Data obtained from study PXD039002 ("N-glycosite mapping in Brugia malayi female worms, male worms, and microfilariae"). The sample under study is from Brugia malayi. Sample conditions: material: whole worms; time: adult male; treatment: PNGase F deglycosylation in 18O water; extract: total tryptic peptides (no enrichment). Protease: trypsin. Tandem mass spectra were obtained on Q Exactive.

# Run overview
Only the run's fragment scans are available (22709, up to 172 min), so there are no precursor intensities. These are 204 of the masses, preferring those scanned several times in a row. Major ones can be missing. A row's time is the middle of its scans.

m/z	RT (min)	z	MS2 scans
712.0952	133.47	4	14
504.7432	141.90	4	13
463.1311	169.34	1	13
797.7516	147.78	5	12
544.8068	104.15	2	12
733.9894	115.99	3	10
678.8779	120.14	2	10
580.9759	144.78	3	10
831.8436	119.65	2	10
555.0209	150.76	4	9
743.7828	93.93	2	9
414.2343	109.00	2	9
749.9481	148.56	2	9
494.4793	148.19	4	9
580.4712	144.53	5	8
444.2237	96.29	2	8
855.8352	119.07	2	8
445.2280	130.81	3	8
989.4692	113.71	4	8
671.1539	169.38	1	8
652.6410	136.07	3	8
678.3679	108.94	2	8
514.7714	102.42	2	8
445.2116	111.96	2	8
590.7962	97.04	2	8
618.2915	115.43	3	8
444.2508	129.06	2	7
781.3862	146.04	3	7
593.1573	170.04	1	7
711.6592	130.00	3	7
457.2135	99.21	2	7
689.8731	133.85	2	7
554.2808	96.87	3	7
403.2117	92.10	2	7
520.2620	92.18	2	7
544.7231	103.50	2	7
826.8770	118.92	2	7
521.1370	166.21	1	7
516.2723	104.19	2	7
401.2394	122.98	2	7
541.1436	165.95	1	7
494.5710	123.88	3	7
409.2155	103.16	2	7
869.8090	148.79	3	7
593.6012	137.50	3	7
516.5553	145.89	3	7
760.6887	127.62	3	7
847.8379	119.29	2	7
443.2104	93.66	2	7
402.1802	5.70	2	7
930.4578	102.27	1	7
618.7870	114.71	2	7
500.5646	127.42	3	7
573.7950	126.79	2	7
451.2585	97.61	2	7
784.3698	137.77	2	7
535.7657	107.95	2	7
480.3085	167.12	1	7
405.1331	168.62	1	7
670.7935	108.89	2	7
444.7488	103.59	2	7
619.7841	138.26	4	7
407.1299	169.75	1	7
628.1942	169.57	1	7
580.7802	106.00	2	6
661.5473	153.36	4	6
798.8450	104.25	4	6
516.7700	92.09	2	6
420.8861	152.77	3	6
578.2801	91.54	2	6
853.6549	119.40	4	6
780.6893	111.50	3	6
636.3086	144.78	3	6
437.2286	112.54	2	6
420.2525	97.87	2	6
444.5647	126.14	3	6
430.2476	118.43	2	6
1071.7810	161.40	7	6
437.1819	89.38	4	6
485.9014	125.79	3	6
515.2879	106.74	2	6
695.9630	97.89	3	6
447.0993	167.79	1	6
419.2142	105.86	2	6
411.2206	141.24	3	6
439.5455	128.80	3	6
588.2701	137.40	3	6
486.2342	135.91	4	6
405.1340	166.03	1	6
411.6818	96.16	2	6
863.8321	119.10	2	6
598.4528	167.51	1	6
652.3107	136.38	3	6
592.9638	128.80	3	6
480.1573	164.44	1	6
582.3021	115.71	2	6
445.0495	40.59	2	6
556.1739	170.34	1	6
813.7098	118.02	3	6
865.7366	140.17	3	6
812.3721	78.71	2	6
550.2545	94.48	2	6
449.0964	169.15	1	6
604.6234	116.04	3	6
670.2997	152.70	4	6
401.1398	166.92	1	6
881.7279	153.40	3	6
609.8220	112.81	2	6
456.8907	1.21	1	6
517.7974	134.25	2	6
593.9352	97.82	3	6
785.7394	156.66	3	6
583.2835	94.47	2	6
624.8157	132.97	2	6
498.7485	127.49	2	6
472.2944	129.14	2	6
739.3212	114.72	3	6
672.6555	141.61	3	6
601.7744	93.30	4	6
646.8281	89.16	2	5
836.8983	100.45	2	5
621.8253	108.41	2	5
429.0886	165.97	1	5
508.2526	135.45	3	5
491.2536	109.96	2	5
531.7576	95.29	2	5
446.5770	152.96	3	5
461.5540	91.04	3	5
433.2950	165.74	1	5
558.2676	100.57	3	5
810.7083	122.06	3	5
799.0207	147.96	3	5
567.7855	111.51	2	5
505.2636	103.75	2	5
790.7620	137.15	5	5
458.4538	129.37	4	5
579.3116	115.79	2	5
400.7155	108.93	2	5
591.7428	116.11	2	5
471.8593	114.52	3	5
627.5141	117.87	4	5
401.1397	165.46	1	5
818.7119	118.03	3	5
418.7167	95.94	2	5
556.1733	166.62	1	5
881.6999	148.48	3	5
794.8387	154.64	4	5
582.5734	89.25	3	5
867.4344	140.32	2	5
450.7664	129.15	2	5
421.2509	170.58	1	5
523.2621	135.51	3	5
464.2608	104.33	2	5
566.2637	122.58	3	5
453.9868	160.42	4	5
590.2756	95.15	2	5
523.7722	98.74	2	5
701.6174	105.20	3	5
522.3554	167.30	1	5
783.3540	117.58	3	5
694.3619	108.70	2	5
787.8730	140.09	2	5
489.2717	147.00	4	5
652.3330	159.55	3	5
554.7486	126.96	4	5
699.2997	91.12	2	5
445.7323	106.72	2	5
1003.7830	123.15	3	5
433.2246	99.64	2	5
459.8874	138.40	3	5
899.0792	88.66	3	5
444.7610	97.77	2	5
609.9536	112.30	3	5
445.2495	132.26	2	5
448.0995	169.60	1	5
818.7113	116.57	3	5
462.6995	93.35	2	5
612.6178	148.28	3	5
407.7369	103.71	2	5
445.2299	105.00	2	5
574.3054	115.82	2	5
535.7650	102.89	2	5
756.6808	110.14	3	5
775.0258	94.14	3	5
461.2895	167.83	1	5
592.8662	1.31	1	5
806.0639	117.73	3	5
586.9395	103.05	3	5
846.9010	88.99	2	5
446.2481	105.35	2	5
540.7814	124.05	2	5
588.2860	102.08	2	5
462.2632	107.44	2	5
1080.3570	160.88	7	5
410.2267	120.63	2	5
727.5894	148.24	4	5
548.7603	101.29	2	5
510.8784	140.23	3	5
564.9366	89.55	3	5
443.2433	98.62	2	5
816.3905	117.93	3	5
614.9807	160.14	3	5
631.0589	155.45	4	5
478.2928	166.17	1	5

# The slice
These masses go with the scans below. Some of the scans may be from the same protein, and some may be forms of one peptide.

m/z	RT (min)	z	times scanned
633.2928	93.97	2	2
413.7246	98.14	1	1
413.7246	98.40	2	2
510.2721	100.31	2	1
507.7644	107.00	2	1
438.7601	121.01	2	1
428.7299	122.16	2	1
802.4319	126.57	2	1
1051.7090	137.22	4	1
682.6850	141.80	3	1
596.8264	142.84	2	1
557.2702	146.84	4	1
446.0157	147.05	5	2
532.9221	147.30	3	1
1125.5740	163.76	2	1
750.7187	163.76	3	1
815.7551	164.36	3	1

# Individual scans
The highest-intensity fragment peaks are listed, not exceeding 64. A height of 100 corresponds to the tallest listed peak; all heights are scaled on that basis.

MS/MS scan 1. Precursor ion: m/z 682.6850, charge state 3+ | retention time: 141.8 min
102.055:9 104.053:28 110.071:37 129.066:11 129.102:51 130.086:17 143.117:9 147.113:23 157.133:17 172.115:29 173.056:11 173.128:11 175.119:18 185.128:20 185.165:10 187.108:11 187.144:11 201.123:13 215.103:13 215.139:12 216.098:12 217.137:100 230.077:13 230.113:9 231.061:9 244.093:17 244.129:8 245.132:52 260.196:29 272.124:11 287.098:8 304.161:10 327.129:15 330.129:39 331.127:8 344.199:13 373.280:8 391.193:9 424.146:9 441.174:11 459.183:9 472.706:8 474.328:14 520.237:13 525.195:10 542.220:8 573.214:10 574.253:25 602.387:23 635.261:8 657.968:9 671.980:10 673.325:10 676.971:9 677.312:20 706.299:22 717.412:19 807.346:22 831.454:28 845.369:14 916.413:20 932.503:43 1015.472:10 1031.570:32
Fragment assignments: immonium M at 104.05, GA internal at 129.07, y1-H2O+ at 129.10, y1-NH3+ at 130.09, y1+ at 147.11, GD internal at 173.06, VT-CO internal at 173.13, VD-CO internal at 187.11, y3++ at 187.14, VT internal at 201.12, VD internal at 215.10, TI internal at 215.14, TN internal at 216.10, a2+ at 217.14, ND internal at 230.08, GAT internal at 230.11, DD internal at 231.06, GDA internal at 244.09, b2+ at 245.13, y2+ at 260.20, DVG internal at 272.12, NDG internal at 287.10, VDD internal at 330.13, TND internal at 331.13, b3+ at 344.20, y3+ at 373.28, y4+ at 474.33, b5+ at 574.25, y6+ at 602.39, b6+ at 673.33, y7+ at 717.41, y8+ at 831.45, b8+ at 845.37, b9+ at 916.41, y9+ at 932.50, b10+ at 1015.47, y10+ at 1031.57
What it could be:
* MLVDDVGDAVVTNDGATILK - 0.99
Protein: T-complex protein 1 subunit alpha (Bma-cct-1, A0A0K0JJG4)

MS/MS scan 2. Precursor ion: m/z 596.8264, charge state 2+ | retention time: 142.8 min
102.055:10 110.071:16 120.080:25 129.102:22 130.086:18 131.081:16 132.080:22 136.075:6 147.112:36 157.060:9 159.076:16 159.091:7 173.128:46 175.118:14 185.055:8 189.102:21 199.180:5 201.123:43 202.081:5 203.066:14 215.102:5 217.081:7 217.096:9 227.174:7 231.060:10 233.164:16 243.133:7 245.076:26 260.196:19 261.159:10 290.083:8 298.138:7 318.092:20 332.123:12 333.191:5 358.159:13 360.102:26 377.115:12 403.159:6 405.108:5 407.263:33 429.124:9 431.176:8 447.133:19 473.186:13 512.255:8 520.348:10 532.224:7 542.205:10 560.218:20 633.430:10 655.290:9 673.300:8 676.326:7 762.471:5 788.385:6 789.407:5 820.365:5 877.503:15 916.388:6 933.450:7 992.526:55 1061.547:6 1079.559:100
Fragment assignments: immonium E at 102.06, immonium F at 120.08, y1-H2O+ at 129.10, y1-NH3+ at 130.09, y1+ at 147.11, a2+ at 173.13, SD-H2O internal at 185.06, LI-CO internal at 199.18, b2+ at 201.12, SD internal at 203.07, DE-CO internal at 217.08, LI internal at 227.17, DD internal at 231.06, IF-CO internal at 233.16, EL internal at 243.13, DE internal at 245.08, y2+ at 260.20, IF internal at 261.16, b3-H2O+ at 298.14, SDD internal at 318.09, DEL internal at 358.16, DDE internal at 360.10, y3+ at 407.26, b4+ at 431.18, SDDE internal at 447.13, DDEL internal at 473.19, y4+ at 520.35, a5+ at 532.22, b5-H2O+ at 542.21, b5+ at 560.22, y5+ at 633.43, b6-H2O+ at 655.29, b6+ at 673.30, y6+ at 762.47, y7+ at 877.50, b8+ at 933.45, y8+ at 992.53, y9-H2O+ at 1061.55, y9+ at 1079.56
What it could be:
* ISDDELIFIK - 0.99
Protein: T-complex protein 1 subunit alpha (Bma-cct-1, A0A0K0JJG4)

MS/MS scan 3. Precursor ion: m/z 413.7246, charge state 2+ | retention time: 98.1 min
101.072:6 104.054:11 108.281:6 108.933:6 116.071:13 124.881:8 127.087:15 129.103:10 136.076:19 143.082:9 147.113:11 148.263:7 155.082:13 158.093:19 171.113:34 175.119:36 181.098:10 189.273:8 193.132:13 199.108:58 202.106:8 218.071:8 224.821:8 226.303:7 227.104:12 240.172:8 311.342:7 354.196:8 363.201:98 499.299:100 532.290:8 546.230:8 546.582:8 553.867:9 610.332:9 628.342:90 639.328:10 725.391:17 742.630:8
Fragment assignments: GP-CO internal at 127.09, GP internal at 155.08, y1-NH3+ at 158.09, a2+ at 171.11, y1+ at 175.12, b2-H2O+ at 181.10, b2+ at 199.11, PE internal at 227.10, y7-H2O++ at 354.20, y7++ at 363.20, y5+ at 499.30, y6-H2O+ at 610.33, y6+ at 628.34, y7+ at 725.39
What it could be:
* TPEGGPIR - 0.99
Protein: Bm357 (Bm357, A0A0H5S594)

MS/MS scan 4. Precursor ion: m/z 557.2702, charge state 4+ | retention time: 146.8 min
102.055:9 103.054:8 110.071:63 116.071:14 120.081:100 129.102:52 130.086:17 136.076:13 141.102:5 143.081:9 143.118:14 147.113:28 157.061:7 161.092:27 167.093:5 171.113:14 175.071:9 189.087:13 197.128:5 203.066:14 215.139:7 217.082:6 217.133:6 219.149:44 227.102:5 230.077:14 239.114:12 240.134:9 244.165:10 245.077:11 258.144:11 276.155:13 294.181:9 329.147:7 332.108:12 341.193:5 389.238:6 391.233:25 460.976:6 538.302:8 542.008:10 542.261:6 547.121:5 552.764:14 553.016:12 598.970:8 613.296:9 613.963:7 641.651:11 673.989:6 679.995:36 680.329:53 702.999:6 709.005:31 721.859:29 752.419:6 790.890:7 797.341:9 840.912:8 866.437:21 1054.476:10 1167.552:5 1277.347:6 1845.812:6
Fragment assignments: immonium E at 102.06, immonium H at 110.07, y1-H2O+ at 129.10, y1-NH3+ at 130.09, y1+ at 147.11, a2+ at 161.09, b2+ at 189.09, y2-H2O+ at 258.14, y2+ at 276.16, SDE internal at 332.11, PSR internal at 341.19, y3+ at 389.24, p-H2O++++ at 552.76, p-NH3++++ at 553.02, y16+++ at 641.65, y17+++ at 680.00, y17+++ isotope at 680.33, y18+++ at 709.01, y12++ at 721.86, y14++ at 840.91
What it could be:
* TSDEITHPSRPDEDEKIEK - 0.90
Protein: Ubiquitin carboxyl-terminal hydrolase (bma-usp-14, A0A1U7F451)

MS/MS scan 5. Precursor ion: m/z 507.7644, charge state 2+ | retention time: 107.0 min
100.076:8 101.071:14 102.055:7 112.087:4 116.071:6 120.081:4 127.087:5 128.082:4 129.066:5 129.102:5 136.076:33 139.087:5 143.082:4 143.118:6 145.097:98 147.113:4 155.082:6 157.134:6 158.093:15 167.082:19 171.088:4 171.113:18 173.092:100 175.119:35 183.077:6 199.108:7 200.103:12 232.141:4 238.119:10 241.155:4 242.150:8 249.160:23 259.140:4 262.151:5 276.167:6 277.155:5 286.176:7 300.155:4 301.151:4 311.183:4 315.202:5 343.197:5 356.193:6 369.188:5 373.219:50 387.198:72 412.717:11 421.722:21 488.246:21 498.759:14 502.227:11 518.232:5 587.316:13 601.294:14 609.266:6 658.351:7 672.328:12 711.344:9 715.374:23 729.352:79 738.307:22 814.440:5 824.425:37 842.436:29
Fragment assignments: none made
What it could be: no reliable match

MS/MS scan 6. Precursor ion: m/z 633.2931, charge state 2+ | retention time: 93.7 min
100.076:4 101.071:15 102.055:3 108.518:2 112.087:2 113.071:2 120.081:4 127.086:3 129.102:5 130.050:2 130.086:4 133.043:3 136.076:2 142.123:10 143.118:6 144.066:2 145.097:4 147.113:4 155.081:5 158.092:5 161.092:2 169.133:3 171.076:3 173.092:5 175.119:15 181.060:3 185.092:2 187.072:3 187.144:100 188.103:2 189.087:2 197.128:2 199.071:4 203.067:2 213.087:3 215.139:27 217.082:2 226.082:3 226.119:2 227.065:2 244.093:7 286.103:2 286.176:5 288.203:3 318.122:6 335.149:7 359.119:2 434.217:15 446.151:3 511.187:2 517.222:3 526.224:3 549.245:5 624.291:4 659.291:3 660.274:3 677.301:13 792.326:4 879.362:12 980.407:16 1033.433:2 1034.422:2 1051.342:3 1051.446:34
Fragment assignments: immonium Q at 101.07, immonium R-NH3 at 112.09, immonium C(cam) at 133.04, AT-CO internal at 145.10, AT-H2O internal at 155.08, y1-NH3+ at 158.09, TS-CO internal at 161.09, TS-H2O internal at 171.08, AT internal at 173.09, y1+ at 175.12, a2+ at 187.14, TS internal at 189.09, b2-H2O+ at 197.13, SD internal at 203.07, b2+ at 215.14, DQ internal at 244.09, b3+ at 286.18, y2-NH3+ at 318.12, y2+ at 335.15, DQD internal at 359.12, y3+ at 434.22, SDQD internal at 446.15, y9-H2O++ at 517.22, y9++ at 526.22, y4+ at 549.25, p-H2O++ at 624.29, y5-H2O+ at 659.29, y5-NH3+ at 660.27, y5+ at 677.30, y6+ at 792.33, y7+ at 879.36, y8+ at 980.41, y9-H2O+ at 1033.43, y9-NH3+ at 1034.42, y9+ at 1051.45
What it could be:
* TIATSDQDVC(+57.02)R - 0.99
Protein: Bm357 (Bm357, A0A0H5S594)

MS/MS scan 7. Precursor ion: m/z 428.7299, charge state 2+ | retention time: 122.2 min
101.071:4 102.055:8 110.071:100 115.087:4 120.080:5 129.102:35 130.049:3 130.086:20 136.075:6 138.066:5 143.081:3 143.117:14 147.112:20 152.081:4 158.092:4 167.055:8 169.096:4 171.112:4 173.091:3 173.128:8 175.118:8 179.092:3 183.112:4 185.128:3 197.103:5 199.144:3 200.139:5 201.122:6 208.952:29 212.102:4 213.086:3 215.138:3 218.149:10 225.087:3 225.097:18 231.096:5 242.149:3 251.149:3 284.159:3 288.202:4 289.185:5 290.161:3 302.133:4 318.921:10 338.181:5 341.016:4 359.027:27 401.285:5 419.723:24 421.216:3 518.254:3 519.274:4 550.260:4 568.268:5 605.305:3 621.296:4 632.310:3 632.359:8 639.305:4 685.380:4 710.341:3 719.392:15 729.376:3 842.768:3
Fragment assignments: immonium E at 102.06, immonium H at 110.07, AA-CO internal at 115.09, y1-H2O+ at 129.10, y1-NH3+ at 130.09, AA internal at 143.08, y1+ at 147.11, a2+ at 197.10, y2-H2O+ at 200.14, y2-NH3+ at 201.12, TE-H2O internal at 213.09, IT internal at 215.14, y2+ at 218.15, b2+ at 225.10, TE internal at 231.10, y3+ at 289.19, TEA internal at 302.13, b3+ at 338.18, p-H2O++ at 419.72, b4-H2O+ at 421.22, y5+ at 519.27, b5-H2O+ at 550.26, b5+ at 568.27, b6-H2O+ at 621.30, y6+ at 632.36, b6+ at 639.31, b7+ at 710.34, y7+ at 719.39
What it could be:
* HSITEAAK - 0.99
Protein: T-complex protein 1 subunit alpha (Bma-cct-1, A0A0K0JJG4)

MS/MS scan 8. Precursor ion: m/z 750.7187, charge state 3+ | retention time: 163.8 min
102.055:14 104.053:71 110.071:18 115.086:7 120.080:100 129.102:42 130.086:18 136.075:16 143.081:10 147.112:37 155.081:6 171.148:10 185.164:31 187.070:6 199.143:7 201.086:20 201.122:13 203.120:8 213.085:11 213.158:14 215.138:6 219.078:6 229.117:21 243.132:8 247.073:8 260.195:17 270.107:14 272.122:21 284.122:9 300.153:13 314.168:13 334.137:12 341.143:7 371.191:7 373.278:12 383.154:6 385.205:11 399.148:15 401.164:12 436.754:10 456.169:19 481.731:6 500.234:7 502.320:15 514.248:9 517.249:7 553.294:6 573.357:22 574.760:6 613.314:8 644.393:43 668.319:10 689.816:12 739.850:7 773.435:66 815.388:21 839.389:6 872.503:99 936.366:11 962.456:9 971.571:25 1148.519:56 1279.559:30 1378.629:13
Fragment assignments: immonium E at 102.06, immonium M at 104.05, AA-CO internal at 115.09, immonium F at 120.08, y1-H2O+ at 129.10, y1-NH3+ at 130.09, AA internal at 143.08, y1+ at 147.11, GP internal at 155.08, VV-CO internal at 171.15, a2+ at 185.16, DA internal at 187.07, VV internal at 199.14, EA internal at 201.09, VE-CO internal at 201.12, PD internal at 213.09, b2+ at 213.16, EL-CO internal at 215.14, DM-CO internal at 219.08, VE internal at 229.12, EL internal at 243.13, DM internal at 247.07, y2+ at 260.20, GPD internal at 270.11, EAA internal at 272.12, PDA internal at 284.12, VEA internal at 300.15, AEL internal at 314.17, ADF internal at 334.14, GPDA internal at 341.14, VEAA internal at 371.19, y3+ at 373.28, AAEL internal at 385.21, PDAD internal at 399.15, EAAE internal at 401.16, y8++ at 436.75, y4+ at 502.32, b6+ at 553.29, y5+ at 573.36, y6+ at 644.39, b7+ at 668.32, y7+ at 773.44, b8+ at 815.39, y8+ at 872.50, b9+ at 962.46, y9+ at 971.57, b11+ at 1148.52, b12+ at 1279.56, b13+ at 1378.63
What it could be:
* VIGPDADFFADMVVEAAELIK - 0.99
Protein: T-complex protein 1 subunit alpha (Bma-cct-1, A0A0K0JJG4)

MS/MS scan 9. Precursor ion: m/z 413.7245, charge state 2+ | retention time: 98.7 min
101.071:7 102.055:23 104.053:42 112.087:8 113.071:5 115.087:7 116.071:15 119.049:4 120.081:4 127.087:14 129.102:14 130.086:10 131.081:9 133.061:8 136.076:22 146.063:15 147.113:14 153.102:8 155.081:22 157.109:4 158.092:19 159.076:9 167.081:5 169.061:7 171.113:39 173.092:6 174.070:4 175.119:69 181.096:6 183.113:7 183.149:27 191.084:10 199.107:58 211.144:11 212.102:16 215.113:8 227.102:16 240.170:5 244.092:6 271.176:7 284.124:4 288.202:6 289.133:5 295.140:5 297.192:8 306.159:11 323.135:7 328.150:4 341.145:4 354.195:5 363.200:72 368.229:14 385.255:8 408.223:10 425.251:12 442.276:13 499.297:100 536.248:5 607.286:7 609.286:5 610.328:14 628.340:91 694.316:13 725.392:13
Same precursor as scan 3. The peaks in common include scan 3's b2+, y1+, y5+, y6+, y7+ and y7++.
Fragment assignments: immonium E at 102.06, immonium R-NH3 at 112.09, GP-CO internal at 127.09, GP internal at 155.08, y1-H2O+ at 157.11, y1-NH3+ at 158.09, a2+ at 171.11, y1+ at 175.12, b2-H2O+ at 181.10, PI-CO internal at 183.15, b2+ at 199.11, PI internal at 211.14, GGP internal at 212.10, PE internal at 227.10, EGG internal at 244.09, y2-NH3+ at 271.18, PEG internal at 284.12, y2+ at 288.20, y6-NH3++ at 306.16, b3+ at 328.15, PEGG internal at 341.15, y7-H2O++ at 354.20, y7++ at 363.20, y3-NH3+ at 368.23, y3+ at 385.26, y4-NH3+ at 425.25, y4+ at 442.28, y5+ at 499.30, y6-H2O+ at 610.33, y6+ at 628.34, y7+ at 725.39
What it could be:
* TPEGGPIR - 0.99
Protein: Bm357 (Bm357, A0A0H5S594)

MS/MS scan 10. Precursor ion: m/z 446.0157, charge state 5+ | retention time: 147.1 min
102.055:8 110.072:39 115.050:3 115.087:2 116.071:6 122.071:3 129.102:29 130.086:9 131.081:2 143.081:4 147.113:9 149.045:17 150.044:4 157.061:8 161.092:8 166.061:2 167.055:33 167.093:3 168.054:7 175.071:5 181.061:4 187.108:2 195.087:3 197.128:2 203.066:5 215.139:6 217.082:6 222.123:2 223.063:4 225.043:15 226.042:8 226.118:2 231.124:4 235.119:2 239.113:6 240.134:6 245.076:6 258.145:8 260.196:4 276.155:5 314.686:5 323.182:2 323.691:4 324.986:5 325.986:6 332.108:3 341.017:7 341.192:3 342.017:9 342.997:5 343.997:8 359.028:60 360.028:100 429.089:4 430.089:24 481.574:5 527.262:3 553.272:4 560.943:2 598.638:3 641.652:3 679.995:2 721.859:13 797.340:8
Same neutral mass as scan 4, in a different charge state and at about the same time. Shared peaks include scan 4's y1+, y2+, y12++, y16+++ and y17+++.
Fragment assignments: immonium E at 102.06, immonium H at 110.07, y1-H2O+ at 129.10, y1-NH3+ at 130.09, y1+ at 147.11, a2+ at 161.09, y2-H2O+ at 258.15, y2+ at 276.16, y5-H2O++ at 314.69, y5++ at 323.69, y12+++ at 481.57, y13+++ at 527.26, y14+++ at 560.94, y15+++ at 598.64, y16+++ at 641.65, y17+++ at 680.00, y12++ at 721.86
What it could be:
* TSDEITHPSRPDEDEKIEK - 0.95
Protein: Ubiquitin carboxyl-terminal hydrolase (bma-usp-14, A0A1U7F451)

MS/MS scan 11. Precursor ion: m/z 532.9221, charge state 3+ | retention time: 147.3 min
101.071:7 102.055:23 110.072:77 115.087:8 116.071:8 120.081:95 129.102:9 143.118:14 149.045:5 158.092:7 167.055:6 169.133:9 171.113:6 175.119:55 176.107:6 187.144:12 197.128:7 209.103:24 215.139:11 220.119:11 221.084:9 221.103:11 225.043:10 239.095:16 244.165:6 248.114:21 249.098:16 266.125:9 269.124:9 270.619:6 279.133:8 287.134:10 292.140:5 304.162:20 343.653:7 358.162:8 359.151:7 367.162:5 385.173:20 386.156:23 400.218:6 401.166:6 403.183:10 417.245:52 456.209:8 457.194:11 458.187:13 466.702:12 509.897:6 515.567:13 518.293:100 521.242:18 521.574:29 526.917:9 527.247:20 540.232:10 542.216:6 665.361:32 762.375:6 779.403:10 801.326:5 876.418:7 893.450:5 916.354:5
Fragment assignments: a1+ at 101.07, immonium E at 102.06, immonium H at 110.07, immonium F at 120.08, y1-NH3+ at 158.09, y1+ at 175.12, TL-CO internal at 187.14, TL-H2O internal at 197.13, HA internal at 209.10, TL internal at 215.14, b2-H2O+ at 248.11, b2-NH3+ at 249.10, b2+ at 266.13, b5-H2O++ at 279.13, y2-NH3+ at 287.13, y2+ at 304.16, b6-H2O++ at 343.65, b3-H2O+ at 385.17, b3-NH3+ at 386.16, y3-NH3+ at 400.22, b7-NH3++ at 401.17, b3+ at 403.18, y3+ at 417.25, b4-H2O+ at 456.21, b4-NH3+ at 457.19, b8-NH3++ at 458.19, b8++ at 466.70, y4+ at 518.29, p-H2O+++ at 526.92, p-NH3+++ at 527.25, b9++ at 540.23, y5+ at 665.36, y6-NH3+ at 762.38, y6+ at 779.40, b7-NH3+ at 801.33, y7-NH3+ at 876.42, y7+ at 893.45
What it could be:
* QHHATENNFTLER - 0.99
Protein: LIM zinc-binding domain-containing protein (A0A8L7TGA5)

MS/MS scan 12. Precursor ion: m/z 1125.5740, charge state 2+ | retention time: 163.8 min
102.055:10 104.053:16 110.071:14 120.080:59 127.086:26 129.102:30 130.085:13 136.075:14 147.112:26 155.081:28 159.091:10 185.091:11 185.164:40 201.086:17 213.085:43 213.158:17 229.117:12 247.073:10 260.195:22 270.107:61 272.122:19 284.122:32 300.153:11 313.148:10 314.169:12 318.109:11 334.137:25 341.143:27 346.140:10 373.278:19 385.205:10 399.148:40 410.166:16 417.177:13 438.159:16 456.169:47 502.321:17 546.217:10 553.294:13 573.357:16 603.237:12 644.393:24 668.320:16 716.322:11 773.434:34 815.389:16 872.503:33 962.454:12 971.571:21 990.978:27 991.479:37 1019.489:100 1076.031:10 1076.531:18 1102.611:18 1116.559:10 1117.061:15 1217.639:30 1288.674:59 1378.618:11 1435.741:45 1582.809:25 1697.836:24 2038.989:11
The same neutral mass as scan 8, in a different charge state and at about the same time. The peaks in common include scan 8's y2+, y3+, y4+, y5+, y6+, y7+, y8+ and y9+.
Fragment assignments: immonium E at 102.06, immonium M at 104.05, immonium F at 120.08, GP-CO internal at 127.09, y1-H2O+ at 129.10, y1-NH3+ at 130.09, y1+ at 147.11, GP internal at 155.08, PD-CO internal at 185.09, a2+ at 185.16, EA internal at 201.09, PD internal at 213.09, b2+ at 213.16, VE internal at 229.12, DM internal at 247.07, y2+ at 260.20, GPD internal at 270.11, EAA internal at 272.12, PDA internal at 284.12, VEA internal at 300.15, AEL internal at 314.17, ADM internal at 318.11, ADF internal at 334.14, GPDA internal at 341.14, DMV internal at 346.14, y3+ at 373.28, AAEL internal at 385.21, PDAD internal at 399.15, DFF internal at 410.17, ADMV internal at 417.18, y4+ at 502.32, PDADF internal at 546.22, b6+ at 553.29, y5+ at 573.36, y6+ at 644.39, b7+ at 668.32, y7+ at 773.43, b8+ at 815.39, y8+ at 872.50, b9+ at 962.45, y9+ at 971.57, y18++ at 990.98, y18++ isotope at 991.48, y19++ at 1019.49, y20++ at 1076.03, y20++ isotope at 1076.53, y10+ at 1102.61, p-H2O++ at 1116.56, p-NH3++ at 1117.06, y11+ at 1217.64, y12+ at 1288.67, b13+ at 1378.62, y13+ at 1435.74, y14+ at 1582.81, y15+ at 1697.84
What it could be:
* VIGPDADFFADMVVEAAELIK - 0.99
Protein: T-complex protein 1 subunit alpha (Bma-cct-1, A0A0K0JJG4)

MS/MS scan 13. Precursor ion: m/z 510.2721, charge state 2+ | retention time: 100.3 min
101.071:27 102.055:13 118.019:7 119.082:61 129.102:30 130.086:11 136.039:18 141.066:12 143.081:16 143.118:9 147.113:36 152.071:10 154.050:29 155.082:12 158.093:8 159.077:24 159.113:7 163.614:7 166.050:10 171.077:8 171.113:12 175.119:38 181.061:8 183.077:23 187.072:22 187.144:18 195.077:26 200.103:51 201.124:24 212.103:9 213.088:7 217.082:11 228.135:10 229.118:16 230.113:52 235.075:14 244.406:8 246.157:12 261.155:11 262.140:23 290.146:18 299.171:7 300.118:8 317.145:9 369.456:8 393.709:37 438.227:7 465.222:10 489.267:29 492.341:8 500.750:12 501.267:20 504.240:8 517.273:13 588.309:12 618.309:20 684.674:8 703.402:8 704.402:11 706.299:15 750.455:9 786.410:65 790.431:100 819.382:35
Fragment assignments: immonium Q at 101.07, y1-H2O+ at 129.10, y1-NH3+ at 130.09, y1+ at 147.11, b2-H2O+ at 212.10, b2-NH3+ at 213.09, IGG internal at 228.14, b2+ at 230.11, y2+ at 262.14, b3-NH3+ at 300.12, b3+ at 317.15, y5+ at 489.27, p-H2O++ at 501.27, y7+ at 703.40, y8+ at 790.43
What it could be:
* TQSTIGGIDK - 0.99
Protein: protein-ribulosamine 3-kinase (Bm9442, A0A4E9FHY7)

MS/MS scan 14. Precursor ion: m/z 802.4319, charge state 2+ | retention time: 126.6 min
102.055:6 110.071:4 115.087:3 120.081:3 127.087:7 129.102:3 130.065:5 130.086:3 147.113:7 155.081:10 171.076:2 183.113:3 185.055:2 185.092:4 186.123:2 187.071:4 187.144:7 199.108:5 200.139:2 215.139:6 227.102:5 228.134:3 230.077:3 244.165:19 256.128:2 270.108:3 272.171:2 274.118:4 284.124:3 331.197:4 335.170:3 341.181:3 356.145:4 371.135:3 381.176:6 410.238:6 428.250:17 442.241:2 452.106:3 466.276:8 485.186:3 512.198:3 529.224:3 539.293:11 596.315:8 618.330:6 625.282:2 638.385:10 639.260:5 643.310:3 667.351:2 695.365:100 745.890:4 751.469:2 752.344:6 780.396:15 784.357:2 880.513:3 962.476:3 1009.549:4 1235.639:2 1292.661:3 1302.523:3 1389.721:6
Fragment assignments: immonium E at 102.06, PG-CO internal at 127.09, y1-H2O+ at 129.10, y1-NH3+ at 130.09, y1+ at 147.11, PG internal at 155.08, PS internal at 185.09, a2+ at 187.14, TP internal at 199.11, b2+ at 215.14, PE internal at 227.10, y2+ at 244.17, TPG internal at 256.13, GPE internal at 284.12, y3+ at 331.20, PEE internal at 356.15, PGPE internal at 381.18, y4-H2O+ at 410.24, y4+ at 428.25, PEEE internal at 485.19, y11++ at 618.33, y6+ at 638.39, PGPEEE internal at 639.26, y13++ at 695.37, y14++ at 745.89, y7+ at 751.47, y8+ at 880.51, y9+ at 1009.55, y11+ at 1235.64, y12+ at 1292.66, y13+ at 1389.72
What it could be:
* ITPGPEEEIPIPSPK - 0.99
Protein: LIM zinc-binding domain-containing protein (A0A8L7TGA5)

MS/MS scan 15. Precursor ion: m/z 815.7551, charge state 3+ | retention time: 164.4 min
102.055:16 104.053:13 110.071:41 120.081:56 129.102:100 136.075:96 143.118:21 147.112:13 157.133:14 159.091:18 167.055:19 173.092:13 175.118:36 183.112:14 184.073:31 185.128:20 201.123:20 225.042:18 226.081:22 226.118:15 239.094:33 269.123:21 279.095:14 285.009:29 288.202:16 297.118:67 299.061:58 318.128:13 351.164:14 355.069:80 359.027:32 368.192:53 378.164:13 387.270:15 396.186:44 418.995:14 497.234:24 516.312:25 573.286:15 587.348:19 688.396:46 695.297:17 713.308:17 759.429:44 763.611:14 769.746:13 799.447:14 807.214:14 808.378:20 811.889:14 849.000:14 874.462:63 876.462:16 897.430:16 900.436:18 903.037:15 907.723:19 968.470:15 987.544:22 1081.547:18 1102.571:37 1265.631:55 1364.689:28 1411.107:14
Fragment assignments: immonium E at 102.06, immonium Y at 136.08, LA-CO internal at 157.13, AT internal at 173.09, y1+ at 175.12, VT-H2O internal at 183.11, LA internal at 185.13, VT internal at 201.12, b2+ at 226.08, a3+ at 269.12, YD internal at 279.10, y2+ at 288.20, b3+ at 297.12, TDT internal at 318.13, a4+ at 368.19, VYD internal at 378.16, y3+ at 387.27, b4+ at 396.19, b5+ at 497.23, y4+ at 516.31, y5+ at 587.35, y6+ at 688.40, b7-H2O+ at 695.30, b7+ at 713.31, y7+ at 759.43, b8-H2O+ at 808.38, y8+ at 874.46, b9+ at 897.43, b10+ at 968.47, y9+ at 987.54, b11+ at 1081.55, y10+ at 1102.57, y11+ at 1265.63, y12+ at 1364.69
What it could be:
* (-17.03)-QNAVTDTLAALVYDIDATAEVLR - 0.99
Protein: LIM zinc-binding domain-containing protein (A0A8L7TGA5)

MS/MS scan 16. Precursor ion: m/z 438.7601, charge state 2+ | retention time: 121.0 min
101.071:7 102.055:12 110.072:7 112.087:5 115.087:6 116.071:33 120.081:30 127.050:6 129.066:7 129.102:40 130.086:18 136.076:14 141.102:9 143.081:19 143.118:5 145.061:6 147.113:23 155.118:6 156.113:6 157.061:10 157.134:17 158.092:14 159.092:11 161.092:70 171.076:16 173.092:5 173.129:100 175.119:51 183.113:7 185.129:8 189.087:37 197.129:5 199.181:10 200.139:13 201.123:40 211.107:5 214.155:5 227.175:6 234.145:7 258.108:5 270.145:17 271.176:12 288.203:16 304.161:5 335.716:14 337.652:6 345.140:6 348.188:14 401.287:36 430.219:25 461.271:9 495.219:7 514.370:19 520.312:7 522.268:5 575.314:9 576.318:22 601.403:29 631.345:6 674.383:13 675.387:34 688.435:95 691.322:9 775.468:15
Fragment assignments: immonium R-NH3 at 112.09, y1-NH3+ at 158.09, a2+ at 161.09, b2-H2O+ at 171.08, y1+ at 175.12, b2+ at 189.09, b3-H2O+ at 258.11, y2-NH3+ at 271.18, y2+ at 288.20, y6-H2O++ at 335.72, b4-H2O+ at 345.14, y3+ at 401.29, y4+ at 514.37, y5+ at 601.40, y6+ at 688.44, y7+ at 775.47
What it could be:
* TSSSIILR - 0.99
Protein: T-complex protein 1 subunit alpha (Bma-cct-1, A0A0K0JJG4)

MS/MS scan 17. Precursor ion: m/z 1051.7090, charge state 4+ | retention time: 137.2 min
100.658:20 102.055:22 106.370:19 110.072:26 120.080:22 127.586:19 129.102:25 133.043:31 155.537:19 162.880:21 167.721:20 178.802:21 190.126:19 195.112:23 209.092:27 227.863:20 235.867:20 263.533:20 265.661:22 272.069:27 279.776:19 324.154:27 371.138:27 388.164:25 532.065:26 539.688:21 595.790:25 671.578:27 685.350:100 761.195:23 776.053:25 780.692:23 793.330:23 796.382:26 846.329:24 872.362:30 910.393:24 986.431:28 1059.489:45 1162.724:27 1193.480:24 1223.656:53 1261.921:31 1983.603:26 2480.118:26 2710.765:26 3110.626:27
Fragment assignments: none made
What it could be: unidentified

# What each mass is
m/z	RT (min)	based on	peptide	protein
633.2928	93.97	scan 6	TIATSDQDVC(+57.02)R	Bm357
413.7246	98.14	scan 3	TPEGGPIR	Bm357
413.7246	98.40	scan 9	TPEGGPIR	Bm357
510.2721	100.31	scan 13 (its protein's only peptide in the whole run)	TQSTIGGIDK	protein-ribulosamine 3-kinase (A0A4E9FHY7) (rests on one peptide)
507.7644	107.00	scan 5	unknown	-
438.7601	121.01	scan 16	TSSSIILR	Bma-cct-1
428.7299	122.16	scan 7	HSITEAAK	Bma-cct-1
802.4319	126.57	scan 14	ITPGPEEEIPIPSPK	LIM zinc-binding domain-containing protein (A0A8L7TGA5)
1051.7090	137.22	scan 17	unknown	-
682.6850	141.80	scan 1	MLVDDVGDAVVTNDGATILK	Bma-cct-1
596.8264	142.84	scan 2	ISDDELIFIK	Bma-cct-1
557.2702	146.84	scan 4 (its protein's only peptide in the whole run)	TSDEITHPSRPDEDEKIEK	bma-usp-14 (rests on one peptide)
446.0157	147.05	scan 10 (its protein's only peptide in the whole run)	TSDEITHPSRPDEDEKIEK	bma-usp-14 (rests on one peptide)
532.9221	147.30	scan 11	QHHATENNFTLER	LIM zinc-binding domain-containing protein (A0A8L7TGA5)
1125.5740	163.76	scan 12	VIGPDADFFADMVVEAAELIK	Bma-cct-1
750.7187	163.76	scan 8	VIGPDADFFADMVVEAAELIK	Bma-cct-1
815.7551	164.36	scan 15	(-17.03)-QNAVTDTLAALVYDIDATAEVLR	LIM zinc-binding domain-containing protein (A0A8L7TGA5)

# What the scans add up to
- Scans 1, 2, 7, 8, 12 and 16: 5 peptides of T-complex protein 1 subunit alpha (Bma-cct-1, A0A0K0JJG4). These scans cover residues 48-67, 150-157, 164-184, 360-369 and 375-382 of its 552 residues.
- Scans 3, 6 and 9: 2 peptides of Bm357 (Bm357, A0A0H5S594). These scans cover residues 84-94 and 223-230 of its 291 residues.
- Scans 11, 14 and 15: 3 peptides of LIM zinc-binding domain-containing protein (A0A8L7TGA5). These scans cover residues 114-136 and 158-185 of its 308 residues.